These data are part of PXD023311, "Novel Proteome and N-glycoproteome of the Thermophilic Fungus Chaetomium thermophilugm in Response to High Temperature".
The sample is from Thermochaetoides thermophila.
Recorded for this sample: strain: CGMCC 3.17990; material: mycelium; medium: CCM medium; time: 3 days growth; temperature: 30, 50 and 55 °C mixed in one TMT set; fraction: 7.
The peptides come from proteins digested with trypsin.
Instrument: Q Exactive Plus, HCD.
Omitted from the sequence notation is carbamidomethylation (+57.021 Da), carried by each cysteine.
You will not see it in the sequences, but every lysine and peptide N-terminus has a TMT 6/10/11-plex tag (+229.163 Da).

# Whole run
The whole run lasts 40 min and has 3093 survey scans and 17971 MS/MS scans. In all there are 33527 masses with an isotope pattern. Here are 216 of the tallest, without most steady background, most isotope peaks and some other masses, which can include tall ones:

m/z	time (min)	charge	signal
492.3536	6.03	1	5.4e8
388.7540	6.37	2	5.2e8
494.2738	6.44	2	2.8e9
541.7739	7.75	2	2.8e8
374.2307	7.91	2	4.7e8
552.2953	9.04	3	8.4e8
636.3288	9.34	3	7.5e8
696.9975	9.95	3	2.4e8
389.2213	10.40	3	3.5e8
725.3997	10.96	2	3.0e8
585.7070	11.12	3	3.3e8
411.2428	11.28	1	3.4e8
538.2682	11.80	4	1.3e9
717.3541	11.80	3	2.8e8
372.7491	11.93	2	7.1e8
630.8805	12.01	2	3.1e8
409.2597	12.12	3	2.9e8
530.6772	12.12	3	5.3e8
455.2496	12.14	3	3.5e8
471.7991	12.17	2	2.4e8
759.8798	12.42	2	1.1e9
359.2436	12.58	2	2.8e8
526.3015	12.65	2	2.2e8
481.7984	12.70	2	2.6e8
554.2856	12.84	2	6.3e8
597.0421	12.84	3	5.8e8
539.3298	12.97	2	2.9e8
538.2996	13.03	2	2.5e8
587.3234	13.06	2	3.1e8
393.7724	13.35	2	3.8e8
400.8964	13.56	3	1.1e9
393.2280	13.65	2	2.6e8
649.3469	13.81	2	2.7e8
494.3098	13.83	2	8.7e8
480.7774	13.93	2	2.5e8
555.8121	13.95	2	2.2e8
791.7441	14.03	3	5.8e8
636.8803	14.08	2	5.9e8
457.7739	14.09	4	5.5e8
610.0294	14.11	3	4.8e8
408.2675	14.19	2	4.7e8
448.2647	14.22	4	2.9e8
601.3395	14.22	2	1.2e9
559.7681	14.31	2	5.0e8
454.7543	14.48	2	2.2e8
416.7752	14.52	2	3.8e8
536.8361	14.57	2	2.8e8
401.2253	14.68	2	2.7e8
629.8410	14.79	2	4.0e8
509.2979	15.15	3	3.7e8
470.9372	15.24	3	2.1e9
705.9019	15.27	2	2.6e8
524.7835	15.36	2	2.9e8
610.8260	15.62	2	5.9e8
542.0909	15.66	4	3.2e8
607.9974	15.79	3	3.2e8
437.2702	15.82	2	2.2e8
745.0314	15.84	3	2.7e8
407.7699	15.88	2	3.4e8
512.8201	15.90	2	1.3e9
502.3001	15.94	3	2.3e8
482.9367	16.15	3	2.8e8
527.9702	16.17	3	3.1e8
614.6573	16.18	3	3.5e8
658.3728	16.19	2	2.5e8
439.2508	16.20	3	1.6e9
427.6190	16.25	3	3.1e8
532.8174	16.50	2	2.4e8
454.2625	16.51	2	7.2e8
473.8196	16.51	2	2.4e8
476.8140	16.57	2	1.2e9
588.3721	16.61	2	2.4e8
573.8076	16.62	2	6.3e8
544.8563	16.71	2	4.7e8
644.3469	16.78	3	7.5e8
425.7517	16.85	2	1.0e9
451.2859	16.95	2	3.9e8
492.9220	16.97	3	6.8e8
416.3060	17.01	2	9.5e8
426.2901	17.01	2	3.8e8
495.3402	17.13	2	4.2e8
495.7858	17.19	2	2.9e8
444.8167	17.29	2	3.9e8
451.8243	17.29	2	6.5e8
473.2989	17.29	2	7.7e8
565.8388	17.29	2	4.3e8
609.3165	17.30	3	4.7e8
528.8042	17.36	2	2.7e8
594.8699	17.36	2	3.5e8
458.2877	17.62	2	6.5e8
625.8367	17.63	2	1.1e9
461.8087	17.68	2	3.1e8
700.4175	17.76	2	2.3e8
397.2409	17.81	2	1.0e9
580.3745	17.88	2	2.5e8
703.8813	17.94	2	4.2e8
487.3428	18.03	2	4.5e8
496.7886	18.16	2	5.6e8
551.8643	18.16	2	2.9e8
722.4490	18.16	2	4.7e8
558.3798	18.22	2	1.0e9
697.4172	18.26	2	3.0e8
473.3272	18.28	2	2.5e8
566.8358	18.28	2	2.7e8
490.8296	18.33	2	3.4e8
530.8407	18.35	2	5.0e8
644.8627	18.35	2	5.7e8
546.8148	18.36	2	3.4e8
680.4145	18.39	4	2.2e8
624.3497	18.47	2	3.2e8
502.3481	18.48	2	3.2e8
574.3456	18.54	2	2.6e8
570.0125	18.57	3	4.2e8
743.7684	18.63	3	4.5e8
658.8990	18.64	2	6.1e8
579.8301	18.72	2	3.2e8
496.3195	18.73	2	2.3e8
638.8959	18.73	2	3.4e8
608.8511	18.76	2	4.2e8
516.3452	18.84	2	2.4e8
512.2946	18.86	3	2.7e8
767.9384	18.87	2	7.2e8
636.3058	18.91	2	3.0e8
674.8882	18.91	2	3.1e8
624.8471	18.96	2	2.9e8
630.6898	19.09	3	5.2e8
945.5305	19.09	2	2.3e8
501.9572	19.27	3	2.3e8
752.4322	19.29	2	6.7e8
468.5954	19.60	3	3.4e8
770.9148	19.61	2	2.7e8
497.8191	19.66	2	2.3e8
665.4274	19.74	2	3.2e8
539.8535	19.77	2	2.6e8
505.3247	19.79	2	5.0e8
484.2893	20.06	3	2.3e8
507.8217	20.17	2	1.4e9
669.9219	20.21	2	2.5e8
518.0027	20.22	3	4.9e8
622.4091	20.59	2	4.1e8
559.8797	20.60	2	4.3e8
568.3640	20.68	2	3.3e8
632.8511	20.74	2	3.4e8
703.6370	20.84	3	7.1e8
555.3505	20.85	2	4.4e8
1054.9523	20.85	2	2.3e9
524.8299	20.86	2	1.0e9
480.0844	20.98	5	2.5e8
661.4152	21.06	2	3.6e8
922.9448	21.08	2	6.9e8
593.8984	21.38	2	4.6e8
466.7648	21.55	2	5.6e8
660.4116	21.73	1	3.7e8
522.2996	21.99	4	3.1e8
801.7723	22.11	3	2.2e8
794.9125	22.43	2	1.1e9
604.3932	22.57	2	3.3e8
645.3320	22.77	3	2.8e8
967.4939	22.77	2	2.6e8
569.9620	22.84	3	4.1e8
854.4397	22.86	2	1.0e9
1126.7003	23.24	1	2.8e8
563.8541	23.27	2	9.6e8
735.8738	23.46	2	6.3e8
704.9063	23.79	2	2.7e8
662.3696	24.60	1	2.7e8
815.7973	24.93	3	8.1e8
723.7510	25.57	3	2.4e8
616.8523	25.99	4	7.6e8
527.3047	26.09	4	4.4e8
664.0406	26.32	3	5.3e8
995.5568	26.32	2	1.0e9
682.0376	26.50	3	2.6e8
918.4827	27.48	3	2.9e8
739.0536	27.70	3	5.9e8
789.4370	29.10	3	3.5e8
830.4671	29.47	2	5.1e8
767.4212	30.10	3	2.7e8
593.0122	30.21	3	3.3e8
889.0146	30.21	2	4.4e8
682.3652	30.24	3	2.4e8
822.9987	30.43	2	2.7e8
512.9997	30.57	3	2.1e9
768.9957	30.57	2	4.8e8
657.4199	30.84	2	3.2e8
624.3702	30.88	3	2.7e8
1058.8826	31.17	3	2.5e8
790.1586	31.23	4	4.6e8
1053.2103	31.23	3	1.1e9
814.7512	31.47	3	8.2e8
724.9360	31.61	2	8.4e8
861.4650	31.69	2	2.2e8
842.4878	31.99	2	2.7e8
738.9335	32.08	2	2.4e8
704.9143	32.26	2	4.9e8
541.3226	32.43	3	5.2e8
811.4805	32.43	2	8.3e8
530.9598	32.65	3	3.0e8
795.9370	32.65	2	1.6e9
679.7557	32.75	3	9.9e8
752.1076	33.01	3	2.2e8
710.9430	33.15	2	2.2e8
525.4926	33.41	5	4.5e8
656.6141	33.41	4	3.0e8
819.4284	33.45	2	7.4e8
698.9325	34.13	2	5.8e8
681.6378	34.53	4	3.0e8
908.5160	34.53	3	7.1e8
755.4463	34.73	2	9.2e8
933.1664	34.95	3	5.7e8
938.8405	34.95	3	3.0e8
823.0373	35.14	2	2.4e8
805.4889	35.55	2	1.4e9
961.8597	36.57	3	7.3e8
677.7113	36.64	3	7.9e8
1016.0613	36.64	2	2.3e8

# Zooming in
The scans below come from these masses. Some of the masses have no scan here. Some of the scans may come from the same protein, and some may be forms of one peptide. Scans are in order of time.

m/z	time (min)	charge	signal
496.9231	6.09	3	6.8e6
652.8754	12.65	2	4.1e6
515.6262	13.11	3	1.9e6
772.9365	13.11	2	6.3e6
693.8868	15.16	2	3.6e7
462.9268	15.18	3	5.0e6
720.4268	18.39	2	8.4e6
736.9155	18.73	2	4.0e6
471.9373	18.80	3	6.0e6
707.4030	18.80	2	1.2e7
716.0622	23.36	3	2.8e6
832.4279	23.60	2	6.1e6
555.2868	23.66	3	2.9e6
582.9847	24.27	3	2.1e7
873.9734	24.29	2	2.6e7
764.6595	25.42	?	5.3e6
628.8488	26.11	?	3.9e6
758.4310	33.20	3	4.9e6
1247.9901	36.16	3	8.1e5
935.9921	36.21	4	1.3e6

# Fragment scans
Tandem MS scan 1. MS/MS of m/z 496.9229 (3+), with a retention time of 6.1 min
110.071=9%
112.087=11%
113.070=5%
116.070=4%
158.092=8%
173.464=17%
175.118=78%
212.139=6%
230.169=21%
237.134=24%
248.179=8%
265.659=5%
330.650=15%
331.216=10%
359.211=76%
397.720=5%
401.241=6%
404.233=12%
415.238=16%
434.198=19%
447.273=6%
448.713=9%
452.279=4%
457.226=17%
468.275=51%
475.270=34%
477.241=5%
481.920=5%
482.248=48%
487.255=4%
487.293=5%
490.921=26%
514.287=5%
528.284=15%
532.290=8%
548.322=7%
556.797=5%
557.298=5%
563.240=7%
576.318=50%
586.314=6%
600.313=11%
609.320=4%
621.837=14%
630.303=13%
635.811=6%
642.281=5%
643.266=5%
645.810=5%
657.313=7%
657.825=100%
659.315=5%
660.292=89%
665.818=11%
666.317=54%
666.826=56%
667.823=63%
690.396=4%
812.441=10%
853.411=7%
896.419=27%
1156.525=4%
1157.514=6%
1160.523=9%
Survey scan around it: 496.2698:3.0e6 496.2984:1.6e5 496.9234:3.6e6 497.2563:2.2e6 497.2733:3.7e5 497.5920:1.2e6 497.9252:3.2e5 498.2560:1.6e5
Hits: {"SSATPRPEGSDR": 0.99}
Ions assigned: 175.12: y(1) | 434.20: y(4) | 563.24: y(5) | 660.29: y(6) | 330.65: y(6)^2 | 457.23: y(8)^2 | 404.23: b(2) | 475.27: b(3) | 576.32: b(4) | 415.24: b(6)^2 | 528.28: b(8)^2 | 556.80: b(9)^2 | 600.31: b(10)^2 | 657.83: b(11)^2 | 158.09: y(1)-NH3 | 642.28: y(6)-H2O | 643.27: y(6)-NH3 | 896.42: y(8)-NH3 | 448.71: y(8)-NH3^2 | 812.44: b(6)-NH3 | 447.27: a(3) | 548.32: a(4) | 490.92: prec-H2O^3 | 112.09: immonium R-NH3 | 230.17: whole tag | 557.30: b(9)^2 iso1

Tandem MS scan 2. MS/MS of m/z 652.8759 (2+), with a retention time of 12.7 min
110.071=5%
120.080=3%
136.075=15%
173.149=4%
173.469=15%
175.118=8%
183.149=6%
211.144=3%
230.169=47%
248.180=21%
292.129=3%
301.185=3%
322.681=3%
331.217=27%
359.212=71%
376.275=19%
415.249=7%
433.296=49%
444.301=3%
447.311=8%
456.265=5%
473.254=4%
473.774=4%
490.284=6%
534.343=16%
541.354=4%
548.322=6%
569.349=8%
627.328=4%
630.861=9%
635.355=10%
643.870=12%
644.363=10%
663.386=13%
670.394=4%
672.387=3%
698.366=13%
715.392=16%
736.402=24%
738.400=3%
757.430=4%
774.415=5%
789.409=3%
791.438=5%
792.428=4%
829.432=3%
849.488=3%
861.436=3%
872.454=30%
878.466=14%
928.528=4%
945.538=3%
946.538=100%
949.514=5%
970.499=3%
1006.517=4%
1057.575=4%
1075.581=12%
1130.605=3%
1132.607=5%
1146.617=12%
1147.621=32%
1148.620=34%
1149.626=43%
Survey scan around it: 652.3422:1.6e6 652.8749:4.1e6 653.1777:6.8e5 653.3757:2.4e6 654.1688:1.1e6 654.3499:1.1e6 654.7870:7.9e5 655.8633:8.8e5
Hits: {"EPITSDGK": 0.99}
Ions assigned: 376.28: y(1) | 433.30: y(2) | 548.32: y(3) | 635.36: y(4) | 736.40: y(5) | 849.49: y(6) | 946.54: y(7) | 473.77: y(7)^2 | 359.21: b(1) | 456.27: b(2) | 569.35: b(3) | 670.39: b(4) | 757.43: b(5) | 872.45: b(6) | 928.53: y(7)-H2O | 331.22: a(1) | 541.35: a(3) | 643.87: prec-H2O^2 | 644.36: prec-NH3^2 | 183.15: PI-CO internal | 211.14: PI internal | 230.17: whole tag

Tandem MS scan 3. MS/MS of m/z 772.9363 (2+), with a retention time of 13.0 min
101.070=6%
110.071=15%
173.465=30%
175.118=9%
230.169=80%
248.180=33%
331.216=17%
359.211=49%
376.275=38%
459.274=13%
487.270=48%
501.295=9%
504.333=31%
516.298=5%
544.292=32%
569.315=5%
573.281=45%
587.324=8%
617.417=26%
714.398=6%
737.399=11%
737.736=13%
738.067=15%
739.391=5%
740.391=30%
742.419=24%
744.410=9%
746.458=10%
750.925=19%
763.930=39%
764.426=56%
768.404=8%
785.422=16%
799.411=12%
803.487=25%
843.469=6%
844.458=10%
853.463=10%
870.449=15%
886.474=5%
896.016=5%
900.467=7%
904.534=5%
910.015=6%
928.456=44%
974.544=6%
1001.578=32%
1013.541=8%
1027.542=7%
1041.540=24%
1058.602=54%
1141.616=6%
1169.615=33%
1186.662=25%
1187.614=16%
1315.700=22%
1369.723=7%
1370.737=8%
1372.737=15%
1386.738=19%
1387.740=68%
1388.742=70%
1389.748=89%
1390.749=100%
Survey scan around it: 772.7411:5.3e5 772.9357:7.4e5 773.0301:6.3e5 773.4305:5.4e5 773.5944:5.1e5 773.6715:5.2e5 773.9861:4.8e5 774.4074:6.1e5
Hits: {"EQGPTGEIQK": 0.99}
Ions assigned: 376.28: y(1) | 504.33: y(2) | 617.42: y(3) | 746.46: y(4) | 803.49: y(5) | 904.53: y(6) | 1001.58: y(7) | 501.30: y(7)^2 | 1058.60: y(8) | 1186.66: y(9) | 359.21: b(1) | 487.27: b(2) | 544.29: b(3) | 799.41: b(6) | 928.46: b(7) | 1041.54: b(8) | 331.22: a(1) | 459.27: a(2) | 516.30: a(3) | 1013.54: a(8) | 763.93: prec-H2O^2 | 764.43: prec-NH3^2 | 101.07: immonium Q | 230.17: whole tag

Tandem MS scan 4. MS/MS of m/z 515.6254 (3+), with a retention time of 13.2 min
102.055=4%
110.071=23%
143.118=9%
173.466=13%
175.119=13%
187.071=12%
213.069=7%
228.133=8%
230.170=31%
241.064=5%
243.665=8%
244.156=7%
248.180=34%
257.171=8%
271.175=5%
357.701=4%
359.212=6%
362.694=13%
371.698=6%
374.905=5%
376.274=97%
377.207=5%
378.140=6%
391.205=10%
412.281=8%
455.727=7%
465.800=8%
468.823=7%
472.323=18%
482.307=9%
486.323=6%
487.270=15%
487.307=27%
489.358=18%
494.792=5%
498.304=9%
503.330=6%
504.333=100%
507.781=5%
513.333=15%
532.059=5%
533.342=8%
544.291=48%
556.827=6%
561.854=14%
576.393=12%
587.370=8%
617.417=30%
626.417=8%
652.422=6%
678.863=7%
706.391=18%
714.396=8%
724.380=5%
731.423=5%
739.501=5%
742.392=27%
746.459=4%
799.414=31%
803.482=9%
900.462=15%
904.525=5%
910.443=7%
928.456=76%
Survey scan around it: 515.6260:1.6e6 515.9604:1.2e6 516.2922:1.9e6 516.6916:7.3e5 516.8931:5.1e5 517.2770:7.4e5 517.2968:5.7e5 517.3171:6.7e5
The same neutral mass as scan 3, at another charge and at about the same time. Recurring here: scan 3's b(6), b(7), y(1), y(2), y(3), y(4), y(5) and y(6).
Hits: {"EQGPTGEIQK": 0.99}
Ions assigned: 376.27: y(1) | 504.33: y(2) | 617.42: y(3) | 746.46: y(4) | 803.48: y(5) | 904.53: y(6) | 359.21: b(1) | 487.27: b(2) | 544.29: b(3) | 742.39: b(5) | 799.41: b(6) | 928.46: b(7) | 486.32: y(2)-H2O | 487.31: y(2)-NH3 | 244.16: y(2)-NH3^2 | 724.38: b(5)-H2O | 910.44: b(7)-H2O | 714.40: a(5) | 900.46: a(7) | 187.07: GE internal | 102.06: immonium E | 230.17: whole tag

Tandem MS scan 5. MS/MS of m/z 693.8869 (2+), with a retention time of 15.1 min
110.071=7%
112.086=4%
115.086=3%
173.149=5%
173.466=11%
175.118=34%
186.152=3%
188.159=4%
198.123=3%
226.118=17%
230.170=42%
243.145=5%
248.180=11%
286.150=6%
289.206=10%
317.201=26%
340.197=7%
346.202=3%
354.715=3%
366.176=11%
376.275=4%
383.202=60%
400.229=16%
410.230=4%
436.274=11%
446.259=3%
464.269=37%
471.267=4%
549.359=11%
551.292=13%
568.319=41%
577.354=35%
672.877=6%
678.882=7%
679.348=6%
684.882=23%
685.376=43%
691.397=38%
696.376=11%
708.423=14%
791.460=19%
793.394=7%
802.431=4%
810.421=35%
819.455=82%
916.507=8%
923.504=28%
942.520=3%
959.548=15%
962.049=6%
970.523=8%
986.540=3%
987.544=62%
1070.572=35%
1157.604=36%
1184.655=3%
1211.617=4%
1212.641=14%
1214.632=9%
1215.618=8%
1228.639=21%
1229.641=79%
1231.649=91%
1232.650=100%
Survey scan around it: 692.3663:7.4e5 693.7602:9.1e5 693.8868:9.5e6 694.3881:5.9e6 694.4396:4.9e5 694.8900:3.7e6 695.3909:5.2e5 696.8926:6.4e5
Hits: {"SFINQPAPQR": 0.99}
Ions assigned: 175.12: y(1) | 400.23: y(3) | 471.27: y(4) | 568.32: y(5) | 696.38: y(6) | 810.42: y(7) | 923.50: y(8) | 1070.57: y(9) | 317.20: b(1) | 464.27: b(2) | 577.35: b(3) | 691.40: b(4) | 819.46: b(5) | 916.51: b(6) | 987.54: b(7) | 286.15: y(2)-NH3 | 383.20: y(3)-NH3 | 551.29: y(5)-NH3 | 679.35: y(6)-NH3 | 793.39: y(7)-NH3 | 446.26: b(2)-H2O | 802.43: b(5)-NH3 | 970.52: b(7)-NH3 | 289.21: a(1) | 436.27: a(2) | 549.36: a(3) | 791.46: a(5) | 959.55: a(7) | 684.88: prec-H2O^2 | 685.38: prec-NH3^2 | 198.12: QP-CO internal | 226.12: QP internal | 112.09: immonium R-NH3 | 230.17: whole tag

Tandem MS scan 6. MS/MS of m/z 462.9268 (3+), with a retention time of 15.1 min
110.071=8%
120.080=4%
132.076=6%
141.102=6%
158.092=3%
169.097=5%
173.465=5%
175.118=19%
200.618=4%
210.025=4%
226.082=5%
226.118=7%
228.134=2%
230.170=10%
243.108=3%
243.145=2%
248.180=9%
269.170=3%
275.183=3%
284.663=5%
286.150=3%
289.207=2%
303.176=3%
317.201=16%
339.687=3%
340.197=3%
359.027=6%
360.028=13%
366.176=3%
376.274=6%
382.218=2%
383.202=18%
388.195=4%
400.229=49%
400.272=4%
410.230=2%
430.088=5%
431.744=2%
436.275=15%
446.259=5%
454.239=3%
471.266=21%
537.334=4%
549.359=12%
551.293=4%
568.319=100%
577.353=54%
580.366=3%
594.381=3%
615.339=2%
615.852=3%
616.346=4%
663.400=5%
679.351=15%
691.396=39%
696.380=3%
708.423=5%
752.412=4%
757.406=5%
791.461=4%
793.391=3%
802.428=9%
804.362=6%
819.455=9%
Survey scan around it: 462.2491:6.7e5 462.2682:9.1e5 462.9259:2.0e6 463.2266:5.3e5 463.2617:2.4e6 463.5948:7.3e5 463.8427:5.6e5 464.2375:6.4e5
Same neutral mass as scan 5, in a different charge state and at about the same time. The peaks in common include scan 5's b(3), b(4), b(5), y(1), y(3), y(4), y(5) and y(6).
Hits: {"SFINQPAPQR": 0.99}
Ions assigned: 175.12: y(1) | 303.18: y(2) | 400.23: y(3) | 200.62: y(3)^2 | 471.27: y(4) | 568.32: y(5) | 284.66: y(5)^2 | 696.38: y(6) | 317.20: b(1) | 577.35: b(3) | 691.40: b(4) | 819.46: b(5) | 158.09: y(1)-NH3 | 286.15: y(2)-NH3 | 382.22: y(3)-H2O | 383.20: y(3)-NH3 | 454.24: y(4)-NH3 | 551.29: y(5)-NH3 | 679.35: y(6)-NH3 | 793.39: y(7)-NH3 | 446.26: b(2)-H2O | 802.43: b(5)-NH3 | 289.21: a(1) | 436.28: a(2) | 549.36: a(3) | 663.40: a(4) | 791.46: a(5) | 141.10: PA-CO internal | 169.10: PA internal | 226.12: QP internal | 228.13: IN internal | 243.11: NQ internal | 120.08: immonium F | 230.17: whole tag

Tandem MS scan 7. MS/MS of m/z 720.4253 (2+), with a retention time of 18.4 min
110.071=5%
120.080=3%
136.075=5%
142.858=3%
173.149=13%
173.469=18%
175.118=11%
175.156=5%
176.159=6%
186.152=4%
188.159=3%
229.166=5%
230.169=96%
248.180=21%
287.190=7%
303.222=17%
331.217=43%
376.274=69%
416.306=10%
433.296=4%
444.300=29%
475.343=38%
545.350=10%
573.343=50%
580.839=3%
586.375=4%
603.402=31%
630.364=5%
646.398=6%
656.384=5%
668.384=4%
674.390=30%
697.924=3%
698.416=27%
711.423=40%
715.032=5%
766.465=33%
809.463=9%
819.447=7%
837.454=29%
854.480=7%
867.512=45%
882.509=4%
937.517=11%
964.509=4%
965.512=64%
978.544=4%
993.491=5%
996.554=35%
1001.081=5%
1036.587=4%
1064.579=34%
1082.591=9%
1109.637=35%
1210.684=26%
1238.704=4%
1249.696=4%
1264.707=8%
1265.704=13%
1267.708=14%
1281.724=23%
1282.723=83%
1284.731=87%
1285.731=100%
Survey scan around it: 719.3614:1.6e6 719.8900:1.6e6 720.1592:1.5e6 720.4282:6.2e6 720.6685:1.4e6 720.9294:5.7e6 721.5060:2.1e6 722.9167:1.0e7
Hits: {"TLETYQVK": 0.99}
Ions assigned: 376.27: y(1) | 475.34: y(2) | 603.40: y(3) | 766.47: y(4) | 867.51: y(5) | 996.55: y(6) | 1109.64: y(7) | 331.22: b(1) | 444.30: b(2) | 573.34: b(3) | 674.39: b(4) | 837.45: b(5) | 965.51: b(6) | 1064.58: b(7) | 586.38: y(3)-NH3 | 978.54: y(6)-H2O | 656.38: b(4)-H2O | 819.45: b(5)-H2O | 303.22: a(1) | 416.31: a(2) | 545.35: a(3) | 646.40: a(4) | 809.46: a(5) | 937.52: a(6) | 1036.59: a(7) | 711.42: prec-H2O^2 | 136.08: immonium Y | 230.17: whole tag

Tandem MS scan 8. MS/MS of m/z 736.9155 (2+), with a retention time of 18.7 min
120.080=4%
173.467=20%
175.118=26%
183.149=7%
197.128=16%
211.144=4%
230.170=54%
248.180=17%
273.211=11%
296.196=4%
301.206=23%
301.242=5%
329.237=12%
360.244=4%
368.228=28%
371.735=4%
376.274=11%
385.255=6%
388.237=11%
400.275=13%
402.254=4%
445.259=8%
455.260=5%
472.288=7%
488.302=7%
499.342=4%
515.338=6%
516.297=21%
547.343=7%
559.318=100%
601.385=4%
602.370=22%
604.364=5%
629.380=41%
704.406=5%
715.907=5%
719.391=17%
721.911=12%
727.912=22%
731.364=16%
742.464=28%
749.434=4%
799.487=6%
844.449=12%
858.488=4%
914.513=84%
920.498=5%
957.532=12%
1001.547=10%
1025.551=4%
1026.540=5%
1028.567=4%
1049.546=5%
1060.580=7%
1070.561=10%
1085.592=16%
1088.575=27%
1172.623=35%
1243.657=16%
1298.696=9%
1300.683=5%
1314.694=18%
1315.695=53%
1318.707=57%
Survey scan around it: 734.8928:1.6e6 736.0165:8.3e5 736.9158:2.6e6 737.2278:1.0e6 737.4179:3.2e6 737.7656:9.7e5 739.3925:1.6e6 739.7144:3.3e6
Hits: {"ASGALIGDSSPIR": 0.99}
Ions assigned: 175.12: y(1) | 385.26: y(3) | 472.29: y(4) | 559.32: y(5) | 731.36: y(7) | 844.45: y(8) | 957.53: y(9) | 1028.57: y(10) | 1085.59: y(11) | 1172.62: y(12) | 301.21: b(1) | 388.24: b(2) | 445.26: b(3) | 516.30: b(4) | 629.38: b(5) | 742.46: b(6) | 799.49: b(7) | 914.51: b(8) | 1001.55: b(9) | 1088.58: b(10) | 368.23: y(3)-NH3 | 455.26: y(4)-NH3 | 1070.56: b(10)-H2O | 273.21: a(1) | 360.24: a(2) | 488.30: a(4) | 601.39: a(5) | 1060.58: a(10) | 727.91: prec-H2O^2 | 183.15: PI-CO internal | 211.14: PI internal | 230.17: whole tag

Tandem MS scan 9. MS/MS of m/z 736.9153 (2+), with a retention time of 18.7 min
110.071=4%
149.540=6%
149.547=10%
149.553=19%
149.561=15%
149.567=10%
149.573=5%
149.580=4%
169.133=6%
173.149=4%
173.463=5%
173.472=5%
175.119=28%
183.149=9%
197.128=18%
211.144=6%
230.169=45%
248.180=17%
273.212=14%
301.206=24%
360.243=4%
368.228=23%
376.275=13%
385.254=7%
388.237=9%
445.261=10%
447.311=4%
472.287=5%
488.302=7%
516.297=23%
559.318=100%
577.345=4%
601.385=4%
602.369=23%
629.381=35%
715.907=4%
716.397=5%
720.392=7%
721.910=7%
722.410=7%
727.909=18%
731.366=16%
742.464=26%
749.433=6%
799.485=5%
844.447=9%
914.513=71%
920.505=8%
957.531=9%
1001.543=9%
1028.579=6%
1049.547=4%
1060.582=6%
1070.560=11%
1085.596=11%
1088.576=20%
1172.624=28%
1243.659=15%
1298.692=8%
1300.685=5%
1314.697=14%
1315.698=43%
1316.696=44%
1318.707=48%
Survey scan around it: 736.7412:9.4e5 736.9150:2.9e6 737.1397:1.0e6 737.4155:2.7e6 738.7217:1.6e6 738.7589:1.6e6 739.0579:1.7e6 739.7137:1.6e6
Same precursor as scan 8 and at about the same time. Recurring here: scan 8's y(4), y(5), y(7), y(8), y(9), y(10), y(11) and y(12).
Hits: {"ASGALIGDSSPIR": 0.99}
Ions assigned: 175.12: y(1) | 385.25: y(3) | 472.29: y(4) | 559.32: y(5) | 731.37: y(7) | 844.45: y(8) | 957.53: y(9) | 1028.58: y(10) | 1085.60: y(11) | 1172.62: y(12) | 301.21: b(1) | 388.24: b(2) | 445.26: b(3) | 516.30: b(4) | 629.38: b(5) | 742.46: b(6) | 799.49: b(7) | 914.51: b(8) | 1001.54: b(9) | 1088.58: b(10) | 368.23: y(3)-NH3 | 1070.56: b(10)-H2O | 273.21: a(1) | 360.24: a(2) | 488.30: a(4) | 601.39: a(5) | 1060.58: a(10) | 727.91: prec-H2O^2 | 183.15: PI-CO internal | 211.14: PI internal | 230.17: whole tag

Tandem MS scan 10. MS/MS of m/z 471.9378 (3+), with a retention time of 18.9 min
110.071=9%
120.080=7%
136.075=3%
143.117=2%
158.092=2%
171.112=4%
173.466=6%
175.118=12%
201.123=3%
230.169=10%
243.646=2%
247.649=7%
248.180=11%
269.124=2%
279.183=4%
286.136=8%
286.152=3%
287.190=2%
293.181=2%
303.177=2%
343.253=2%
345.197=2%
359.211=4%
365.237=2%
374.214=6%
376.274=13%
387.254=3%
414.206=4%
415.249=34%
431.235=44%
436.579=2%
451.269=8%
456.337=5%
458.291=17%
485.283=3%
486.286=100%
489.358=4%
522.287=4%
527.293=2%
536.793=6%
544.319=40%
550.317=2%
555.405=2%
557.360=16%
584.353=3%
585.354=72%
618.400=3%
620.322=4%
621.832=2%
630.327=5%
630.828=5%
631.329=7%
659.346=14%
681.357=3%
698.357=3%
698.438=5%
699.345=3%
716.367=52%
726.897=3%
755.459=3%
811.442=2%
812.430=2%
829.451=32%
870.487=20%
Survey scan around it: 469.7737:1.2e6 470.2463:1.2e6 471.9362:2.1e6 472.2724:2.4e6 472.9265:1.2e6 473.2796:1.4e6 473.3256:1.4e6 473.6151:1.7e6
Hits: {"GQAVLGDLGAQR": 0.99}
Ions assigned: 175.12: y(1) | 303.18: y(2) | 374.21: y(3) | 431.24: y(4) | 544.32: y(5) | 659.35: y(6) | 716.37: y(7) | 829.45: y(8) | 287.19: b(1) | 415.25: b(2) | 486.29: b(3) | 585.35: b(4) | 698.44: b(5) | 755.46: b(6) | 870.49: b(7) | 158.09: y(1)-NH3 | 286.15: y(2)-NH3 | 414.21: y(4)-NH3 | 527.29: y(5)-NH3 | 698.36: y(7)-H2O | 699.35: y(7)-NH3 | 811.44: y(8)-H2O | 812.43: y(8)-NH3 | 387.25: a(2) | 458.29: a(3) | 557.36: a(4) | 143.12: AV-CO internal | 171.11: AV internal | 230.17: whole tag

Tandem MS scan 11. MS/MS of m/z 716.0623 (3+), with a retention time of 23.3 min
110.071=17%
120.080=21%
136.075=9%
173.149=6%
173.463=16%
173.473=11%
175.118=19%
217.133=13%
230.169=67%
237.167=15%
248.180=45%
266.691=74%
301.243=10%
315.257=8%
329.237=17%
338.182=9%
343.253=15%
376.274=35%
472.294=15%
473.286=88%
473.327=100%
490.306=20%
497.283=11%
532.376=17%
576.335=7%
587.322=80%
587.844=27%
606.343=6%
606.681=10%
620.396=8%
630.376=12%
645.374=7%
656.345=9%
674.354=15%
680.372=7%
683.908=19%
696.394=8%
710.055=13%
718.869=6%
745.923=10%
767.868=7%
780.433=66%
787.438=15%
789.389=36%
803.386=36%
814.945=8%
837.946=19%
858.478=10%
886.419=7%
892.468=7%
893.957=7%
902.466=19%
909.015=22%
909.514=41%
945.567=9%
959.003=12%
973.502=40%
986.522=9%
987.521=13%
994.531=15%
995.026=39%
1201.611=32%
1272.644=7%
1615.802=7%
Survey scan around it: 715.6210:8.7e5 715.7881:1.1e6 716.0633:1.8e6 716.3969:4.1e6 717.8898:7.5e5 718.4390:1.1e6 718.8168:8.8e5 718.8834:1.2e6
Hits: {"IEN[Deamidated]SIADLDAQVDKR": 0.99}
Ions assigned: 175.12: y(1) | 532.38: y(2) | 266.69: y(2)^2 | 945.57: y(6) | 473.29: y(6)^2 | 680.37: y(10)^2 | 780.43: y(12)^2 | 837.95: y(13)^2 | 902.47: y(14)^2 | 343.25: b(1) | 472.29: b(2) | 587.32: b(3) | 674.35: b(4) | 787.44: b(5) | 858.48: b(6) | 973.50: b(7) | 1201.61: b(9) | 1272.64: b(10) | 630.38: y(3)-NH3 | 893.96: y(14)-NH3^2 | 656.35: b(4)-H2O | 315.26: a(1) | 710.06: prec-H2O^3 | 230.17: whole tag

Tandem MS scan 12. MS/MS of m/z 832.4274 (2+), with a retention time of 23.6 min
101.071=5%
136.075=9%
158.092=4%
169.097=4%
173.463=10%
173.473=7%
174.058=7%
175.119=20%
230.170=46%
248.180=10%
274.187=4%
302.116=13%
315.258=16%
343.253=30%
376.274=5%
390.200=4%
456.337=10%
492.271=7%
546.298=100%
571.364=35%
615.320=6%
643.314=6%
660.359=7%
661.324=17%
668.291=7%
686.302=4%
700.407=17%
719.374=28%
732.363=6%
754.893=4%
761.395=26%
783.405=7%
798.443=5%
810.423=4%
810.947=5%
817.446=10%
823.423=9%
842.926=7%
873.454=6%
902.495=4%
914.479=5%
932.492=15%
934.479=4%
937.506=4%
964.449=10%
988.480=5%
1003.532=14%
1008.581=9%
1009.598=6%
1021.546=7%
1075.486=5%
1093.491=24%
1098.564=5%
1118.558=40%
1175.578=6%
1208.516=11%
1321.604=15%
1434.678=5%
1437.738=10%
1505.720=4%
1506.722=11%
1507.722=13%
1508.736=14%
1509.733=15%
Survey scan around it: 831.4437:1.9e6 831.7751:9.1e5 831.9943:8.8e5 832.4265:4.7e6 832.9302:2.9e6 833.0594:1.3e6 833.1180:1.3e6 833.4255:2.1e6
Hits: {"LLDEMTAN[Deamidated]GQSVR": 0.99}
Ions assigned: 175.12: y(1) | 274.19: y(2) | 546.30: y(5) | 661.32: y(6) | 732.36: y(7) | 964.45: y(9) | 1093.49: y(10) | 1208.52: y(11) | 1321.60: y(12) | 343.25: b(1) | 456.34: b(2) | 571.36: b(3) | 700.41: b(4) | 932.49: b(6) | 1003.53: b(7) | 1118.56: b(8) | 1175.58: b(9) | 158.09: y(1)-NH3 | 643.31: y(6)-H2O | 1075.49: y(10)-H2O | 914.48: b(6)-H2O | 315.26: a(1) | 823.42: prec-H2O^2 | 101.07: immonium Q | 230.17: whole tag

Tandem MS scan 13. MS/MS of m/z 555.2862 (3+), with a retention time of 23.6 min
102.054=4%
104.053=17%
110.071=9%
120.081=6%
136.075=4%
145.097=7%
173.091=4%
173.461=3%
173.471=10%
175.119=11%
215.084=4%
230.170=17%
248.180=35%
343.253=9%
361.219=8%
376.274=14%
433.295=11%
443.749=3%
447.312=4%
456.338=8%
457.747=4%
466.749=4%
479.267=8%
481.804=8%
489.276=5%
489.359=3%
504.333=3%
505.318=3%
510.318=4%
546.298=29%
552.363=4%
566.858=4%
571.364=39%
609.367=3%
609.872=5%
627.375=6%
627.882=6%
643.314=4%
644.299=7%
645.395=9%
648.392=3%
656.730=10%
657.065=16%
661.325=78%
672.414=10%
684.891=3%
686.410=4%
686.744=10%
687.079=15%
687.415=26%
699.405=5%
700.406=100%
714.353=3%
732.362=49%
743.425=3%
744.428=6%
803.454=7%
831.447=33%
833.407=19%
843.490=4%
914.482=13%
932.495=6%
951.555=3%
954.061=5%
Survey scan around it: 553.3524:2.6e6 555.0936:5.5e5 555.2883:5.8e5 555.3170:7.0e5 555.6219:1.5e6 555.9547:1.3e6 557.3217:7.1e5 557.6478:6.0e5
The same neutral mass as scan 12, at another charge and at about the same time. The peaks in common include that scan's b(2), b(3), b(4), b(6), y(1), y(5), y(6) and y(7).
Hits: {"LLDEMTAN[Deamidated]GQSVR": 0.99}
Ions assigned: 175.12: y(1) | 361.22: y(3) | 489.28: y(4) | 546.30: y(5) | 661.33: y(6) | 732.36: y(7) | 833.41: y(8) | 343.25: b(1) | 456.34: b(2) | 571.36: b(3) | 700.41: b(4) | 831.45: b(5) | 932.50: b(6) | 643.31: y(6)-H2O | 644.30: y(6)-NH3 | 714.35: y(7)-H2O | 914.48: b(6)-H2O | 672.41: a(4) | 803.45: a(5) | 145.10: TA-CO internal | 173.09: TA internal | 102.05: immonium E | 104.05: immonium M | 230.17: whole tag

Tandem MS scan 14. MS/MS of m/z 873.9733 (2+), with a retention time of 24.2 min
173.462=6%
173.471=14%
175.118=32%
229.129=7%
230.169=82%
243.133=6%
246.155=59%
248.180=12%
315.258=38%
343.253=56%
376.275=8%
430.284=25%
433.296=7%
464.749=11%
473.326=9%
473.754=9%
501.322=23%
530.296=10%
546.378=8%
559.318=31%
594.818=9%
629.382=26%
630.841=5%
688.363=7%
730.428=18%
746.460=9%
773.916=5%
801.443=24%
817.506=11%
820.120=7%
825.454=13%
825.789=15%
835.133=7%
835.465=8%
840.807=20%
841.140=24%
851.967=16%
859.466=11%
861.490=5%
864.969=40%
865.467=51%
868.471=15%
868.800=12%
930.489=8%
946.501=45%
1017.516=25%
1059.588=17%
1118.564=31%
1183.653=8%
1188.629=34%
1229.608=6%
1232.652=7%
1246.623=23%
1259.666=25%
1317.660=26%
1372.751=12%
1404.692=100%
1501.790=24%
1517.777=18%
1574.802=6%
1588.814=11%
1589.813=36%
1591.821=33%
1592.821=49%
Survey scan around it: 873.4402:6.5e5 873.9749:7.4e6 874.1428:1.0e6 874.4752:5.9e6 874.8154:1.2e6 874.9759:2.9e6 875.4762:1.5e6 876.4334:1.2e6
Hits: {"ISAQTSELEALEAR": 0.99}
Ions assigned: 175.12: y(1) | 246.16: y(2) | 559.32: y(5) | 688.36: y(6) | 801.44: y(7) | 930.49: y(8) | 1017.52: y(9) | 1118.56: y(10) | 1246.62: y(11) | 1317.66: y(12) | 1404.69: y(13) | 343.25: b(1) | 430.28: b(2) | 501.32: b(3) | 629.38: b(4) | 730.43: b(5) | 946.50: b(7) | 1059.59: b(8) | 1188.63: b(9) | 1259.67: b(10) | 1372.75: b(11) | 1501.79: b(12) | 229.13: y(2)-NH3 | 1229.61: y(11)-NH3 | 315.26: a(1) | 473.33: a(3) | 864.97: prec-H2O^2 | 865.47: prec-NH3^2 | 243.13: EL internal | 230.17: whole tag

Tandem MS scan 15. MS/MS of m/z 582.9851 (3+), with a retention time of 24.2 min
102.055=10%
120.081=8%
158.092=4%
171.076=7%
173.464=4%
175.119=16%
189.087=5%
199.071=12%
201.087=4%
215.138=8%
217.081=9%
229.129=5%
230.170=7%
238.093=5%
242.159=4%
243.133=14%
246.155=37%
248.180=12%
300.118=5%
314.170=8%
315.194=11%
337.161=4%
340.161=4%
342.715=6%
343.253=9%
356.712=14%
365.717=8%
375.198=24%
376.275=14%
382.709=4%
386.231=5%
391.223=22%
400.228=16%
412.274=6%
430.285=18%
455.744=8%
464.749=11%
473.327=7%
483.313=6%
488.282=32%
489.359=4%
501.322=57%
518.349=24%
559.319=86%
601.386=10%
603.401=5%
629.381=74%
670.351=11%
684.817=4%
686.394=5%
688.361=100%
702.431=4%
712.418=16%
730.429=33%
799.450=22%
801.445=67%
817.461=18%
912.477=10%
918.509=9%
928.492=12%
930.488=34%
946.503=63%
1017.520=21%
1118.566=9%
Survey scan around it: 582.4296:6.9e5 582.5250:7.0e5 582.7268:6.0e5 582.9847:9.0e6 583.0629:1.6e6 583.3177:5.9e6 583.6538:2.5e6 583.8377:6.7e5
The same neutral mass as scan 14, in a different charge state and at about the same time. Recurring here: that scan's y(1), y(2), y(5), y(6), y(7), y(8), y(9) and y(10).
Hits: {"ISAQTSELEALEAR": 0.99}
Ions assigned: 175.12: y(1) | 246.16: y(2) | 375.20: y(3) | 488.28: y(4) | 559.32: y(5) | 688.36: y(6) | 801.45: y(7) | 930.49: y(8) | 1017.52: y(9) | 1118.57: y(10) | 343.25: b(1) | 430.29: b(2) | 501.32: b(3) | 629.38: b(4) | 730.43: b(5) | 817.46: b(6) | 946.50: b(7) | 158.09: y(1)-NH3 | 229.13: y(2)-NH3 | 670.35: y(6)-H2O | 912.48: y(8)-H2O | 412.27: b(2)-H2O | 483.31: b(3)-H2O | 712.42: b(5)-H2O | 799.45: b(6)-H2O | 928.49: b(7)-H2O | 473.33: a(3) | 601.39: a(4) | 702.43: a(5) | 918.51: a(7) | 171.08: TS-H2O internal | 189.09: TS internal | 199.07: SE-H2O internal | 201.09: EA internal | 215.14: EL-CO internal | 217.08: SE internal | 243.13: EL internal | 314.17: LEA internal | 102.06: immonium E | 230.17: whole tag

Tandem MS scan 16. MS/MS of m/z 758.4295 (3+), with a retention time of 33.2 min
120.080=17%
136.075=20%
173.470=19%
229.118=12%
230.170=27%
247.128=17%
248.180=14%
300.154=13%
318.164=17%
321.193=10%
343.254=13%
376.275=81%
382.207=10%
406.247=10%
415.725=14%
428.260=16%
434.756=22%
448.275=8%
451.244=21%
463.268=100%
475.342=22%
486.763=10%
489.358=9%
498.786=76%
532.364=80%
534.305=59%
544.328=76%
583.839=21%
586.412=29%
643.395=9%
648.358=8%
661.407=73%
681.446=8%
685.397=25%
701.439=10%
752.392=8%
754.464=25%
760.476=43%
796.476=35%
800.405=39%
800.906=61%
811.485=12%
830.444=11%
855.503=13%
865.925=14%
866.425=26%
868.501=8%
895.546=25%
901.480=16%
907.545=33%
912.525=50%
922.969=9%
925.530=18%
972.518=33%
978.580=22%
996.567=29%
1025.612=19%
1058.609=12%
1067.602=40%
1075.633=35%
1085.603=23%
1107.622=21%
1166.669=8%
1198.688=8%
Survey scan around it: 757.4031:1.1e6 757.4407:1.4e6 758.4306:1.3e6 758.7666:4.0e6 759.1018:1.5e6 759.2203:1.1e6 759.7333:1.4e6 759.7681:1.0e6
Hits: {"GGTVPLGGGAAVEAFVEGVK": 0.90}
Ions assigned: 376.28: y(1) | 475.34: y(2) | 532.36: y(3) | 661.41: y(4) | 760.48: y(5) | 907.55: y(6) | 978.58: y(7) | 1107.62: y(8) | 544.33: b(4) | 754.46: b(6) | 811.49: b(7) | 868.50: b(8) | 925.53: b(9) | 996.57: b(10) | 1067.60: b(11) | 1166.67: b(12) | 643.40: y(4)-H2O | 300.15: AVE internal | 382.21: PLGGG internal | 120.08: immonium F | 230.17: whole tag

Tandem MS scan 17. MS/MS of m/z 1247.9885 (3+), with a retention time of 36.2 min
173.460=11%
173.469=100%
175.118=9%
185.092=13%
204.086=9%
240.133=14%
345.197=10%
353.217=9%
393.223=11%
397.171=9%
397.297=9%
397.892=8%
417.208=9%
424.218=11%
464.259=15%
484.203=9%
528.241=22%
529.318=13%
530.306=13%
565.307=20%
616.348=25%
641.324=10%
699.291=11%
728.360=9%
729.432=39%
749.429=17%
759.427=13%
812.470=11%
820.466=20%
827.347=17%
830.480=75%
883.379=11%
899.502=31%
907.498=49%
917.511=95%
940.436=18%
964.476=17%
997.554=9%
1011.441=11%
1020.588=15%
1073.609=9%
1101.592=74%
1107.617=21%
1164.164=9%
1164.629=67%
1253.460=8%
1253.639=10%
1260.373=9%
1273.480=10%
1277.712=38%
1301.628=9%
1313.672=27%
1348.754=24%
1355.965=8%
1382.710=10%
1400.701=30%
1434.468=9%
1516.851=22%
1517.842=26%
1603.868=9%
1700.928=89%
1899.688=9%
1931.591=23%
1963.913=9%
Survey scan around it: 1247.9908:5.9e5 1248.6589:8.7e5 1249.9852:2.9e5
Hits: {"DLASLTSPSPDSPSSQQLPSPAALGSLSAALTAFAR as its M+1 isotope": 0.99}
Ions assigned: 175.12: y(1) | 393.22: y(3) | 464.26: y(4) | 565.31: y(5) | 749.43: y(7) | 820.47: y(8) | 907.50: y(9) | 1020.59: y(10) | 1107.62: y(11) | 1164.63: y(12) | 1277.71: y(13) | 1348.75: y(14) | 1516.85: y(16) | 1603.87: y(17) | 1700.93: y(18) | 345.20: b(1) | 529.32: b(3) | 616.35: b(4) | 729.43: b(5) | 830.48: b(6) | 917.51: b(7) | 1101.59: b(9) | 1313.67: b(11) | 1400.70: b(12) | 812.47: b(6)-H2O | 899.50: b(7)-H2O | 1382.71: b(12)-H2O | 185.09: SP internal | 240.13: PAA internal | 353.22: PAAL internal | 397.17: PSPD internal | 424.22: PSPAA internal | 484.20: PSPDS internal | 528.24: PSSQQ internal | 641.32: PSSQQL internal | 1517.84: y(16) iso1

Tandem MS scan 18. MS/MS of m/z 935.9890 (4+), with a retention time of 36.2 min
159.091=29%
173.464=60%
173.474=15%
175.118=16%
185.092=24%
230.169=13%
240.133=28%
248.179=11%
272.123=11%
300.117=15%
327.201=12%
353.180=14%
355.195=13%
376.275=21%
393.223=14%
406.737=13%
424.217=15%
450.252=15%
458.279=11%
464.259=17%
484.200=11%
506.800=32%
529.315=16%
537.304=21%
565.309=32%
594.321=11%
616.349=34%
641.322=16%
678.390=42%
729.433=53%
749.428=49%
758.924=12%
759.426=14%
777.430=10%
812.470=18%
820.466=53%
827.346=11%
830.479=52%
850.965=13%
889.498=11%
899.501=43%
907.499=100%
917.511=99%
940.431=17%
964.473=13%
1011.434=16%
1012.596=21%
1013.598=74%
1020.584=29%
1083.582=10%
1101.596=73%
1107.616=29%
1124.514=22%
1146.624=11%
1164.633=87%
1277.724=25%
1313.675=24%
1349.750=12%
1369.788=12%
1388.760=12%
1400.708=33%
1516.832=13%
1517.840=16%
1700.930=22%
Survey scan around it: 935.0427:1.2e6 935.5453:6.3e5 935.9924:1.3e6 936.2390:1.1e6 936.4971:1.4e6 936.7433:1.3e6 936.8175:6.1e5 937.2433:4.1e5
Hits: {"DLASLTSPSPDSPSSQQLPSPAALGSLSAALTAFAR": 0.99}
Ions assigned: 175.12: y(1) | 393.22: y(3) | 464.26: y(4) | 565.31: y(5) | 678.39: y(6) | 749.43: y(7) | 820.47: y(8) | 907.50: y(9) | 1020.58: y(10) | 1107.62: y(11) | 1164.63: y(12) | 1277.72: y(13) | 1516.83: y(16) | 758.92: y(16)^2 | 1700.93: y(18) | 850.97: y(18)^2 | 458.28: b(2) | 529.32: b(3) | 616.35: b(4) | 729.43: b(5) | 830.48: b(6) | 917.51: b(7) | 1101.60: b(9) | 1313.68: b(11) | 1400.71: b(12) | 1146.62: y(12)-H2O | 812.47: b(6)-H2O | 899.50: b(7)-H2O | 1083.58: b(9)-H2O | 185.09: SP internal | 240.13: PAA internal | 272.12: SPS internal | 300.12: SPD internal | 353.18: PSPA internal | 424.22: PSPAA internal | 484.20: PSPDS internal | 537.30: PSPAAL internal | 641.32: PSSQQL internal | 230.17: whole tag | 759.43: y(16)^2 iso1 | 1517.84: y(16) iso1

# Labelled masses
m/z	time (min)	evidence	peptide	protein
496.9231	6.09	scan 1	SSATPRPEGSDR	DNA replication licensing factor MCM4 (G0SCG6)
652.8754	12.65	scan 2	EPITSDGK	Putative chromatin structure-remodeling complex protein (G0S909)
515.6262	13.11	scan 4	EQGPTGEIQK	Putative chromatin structure-remodeling complex protein (G0S909)
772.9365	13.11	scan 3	EQGPTGEIQK	Putative chromatin structure-remodeling complex protein (G0S909)
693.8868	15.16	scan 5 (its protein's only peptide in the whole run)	SFINQPAPQR	Large ribosomal subunit protein uL23m (G0S5K1) (rests on one peptide)
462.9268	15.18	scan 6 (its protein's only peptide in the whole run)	SFINQPAPQR	Large ribosomal subunit protein uL23m (G0S5K1) (rests on one peptide)
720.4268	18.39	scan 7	TLETYQVK	Putative chromatin structure-remodeling complex protein (G0S909)
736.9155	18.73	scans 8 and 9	ASGALIGDSSPIR	DNA replication licensing factor MCM4 (G0SCG6)
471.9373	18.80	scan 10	GQAVLGDLGAQR	Copper homeostasis protein cutC homolog (G0SG37)
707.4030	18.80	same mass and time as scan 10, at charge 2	GQAVLGDLGAQR	Copper homeostasis protein cutC homolog (G0SG37)
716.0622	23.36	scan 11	IEN[Deamidated]SIADLDAQVDKR	Uncharacterized protein (G0S1X7)
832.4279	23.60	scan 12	LLDEMTAN[Deamidated]GQSVR	DNA replication licensing factor MCM4 (G0SCG6)
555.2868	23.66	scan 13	LLDEMTAN[Deamidated]GQSVR	DNA replication licensing factor MCM4 (G0SCG6)
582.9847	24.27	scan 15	ISAQTSELEALEAR	Uncharacterized protein (G0S1X7)
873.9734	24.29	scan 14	ISAQTSELEALEAR	Uncharacterized protein (G0S1X7)
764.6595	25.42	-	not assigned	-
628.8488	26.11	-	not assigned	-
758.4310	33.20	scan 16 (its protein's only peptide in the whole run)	GGTVPLGGGAAVEAFVEGVK	Pru domain-containing protein (G0SCN9) (rests on one peptide)
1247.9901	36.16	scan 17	DLASLTSPSPDSPSSQQLPSPAALGSLSAALTAFAR as its M+1 isotope	Copper homeostasis protein cutC homolog (G0SG37)
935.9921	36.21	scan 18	DLASLTSPSPDSPSSQQLPSPAALGSLSAALTAFAR	Copper homeostasis protein cutC homolog (G0SG37)

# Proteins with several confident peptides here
- Scans 1, 8, 9, 12 and 13: 3 peptides of DNA replication licensing factor MCM4 (CTHT_0057150, G0SCG6, Chaetomium thermophilum). These scans cover residues 14-25, 85-97 and 951-963 of its 1017 residues.
- Scans 2, 3, 4 and 7: 3 peptides of Putative chromatin structure-remodeling complex protein (CTHT_0044130, G0S909, Chaetomium thermophilum). These scans cover residues 134-141, 722-731 and 793-800 of its 1025 residues.
- Scans 10, 17 and 18: 2 peptides of Copper homeostasis protein cutC homolog (CTHT_0064910, G0SG37, Chaetomium thermophilum). These scans cover residues 420-455 and 599-610 of its 667 residues.
- Scans 11, 14 and 15: 2 peptides of Uncharacterized protein (CTHT_0015210, G0S1X7, Chaetomium thermophilum). These scans cover residues 119-133 and 137-150 of its 315 residues.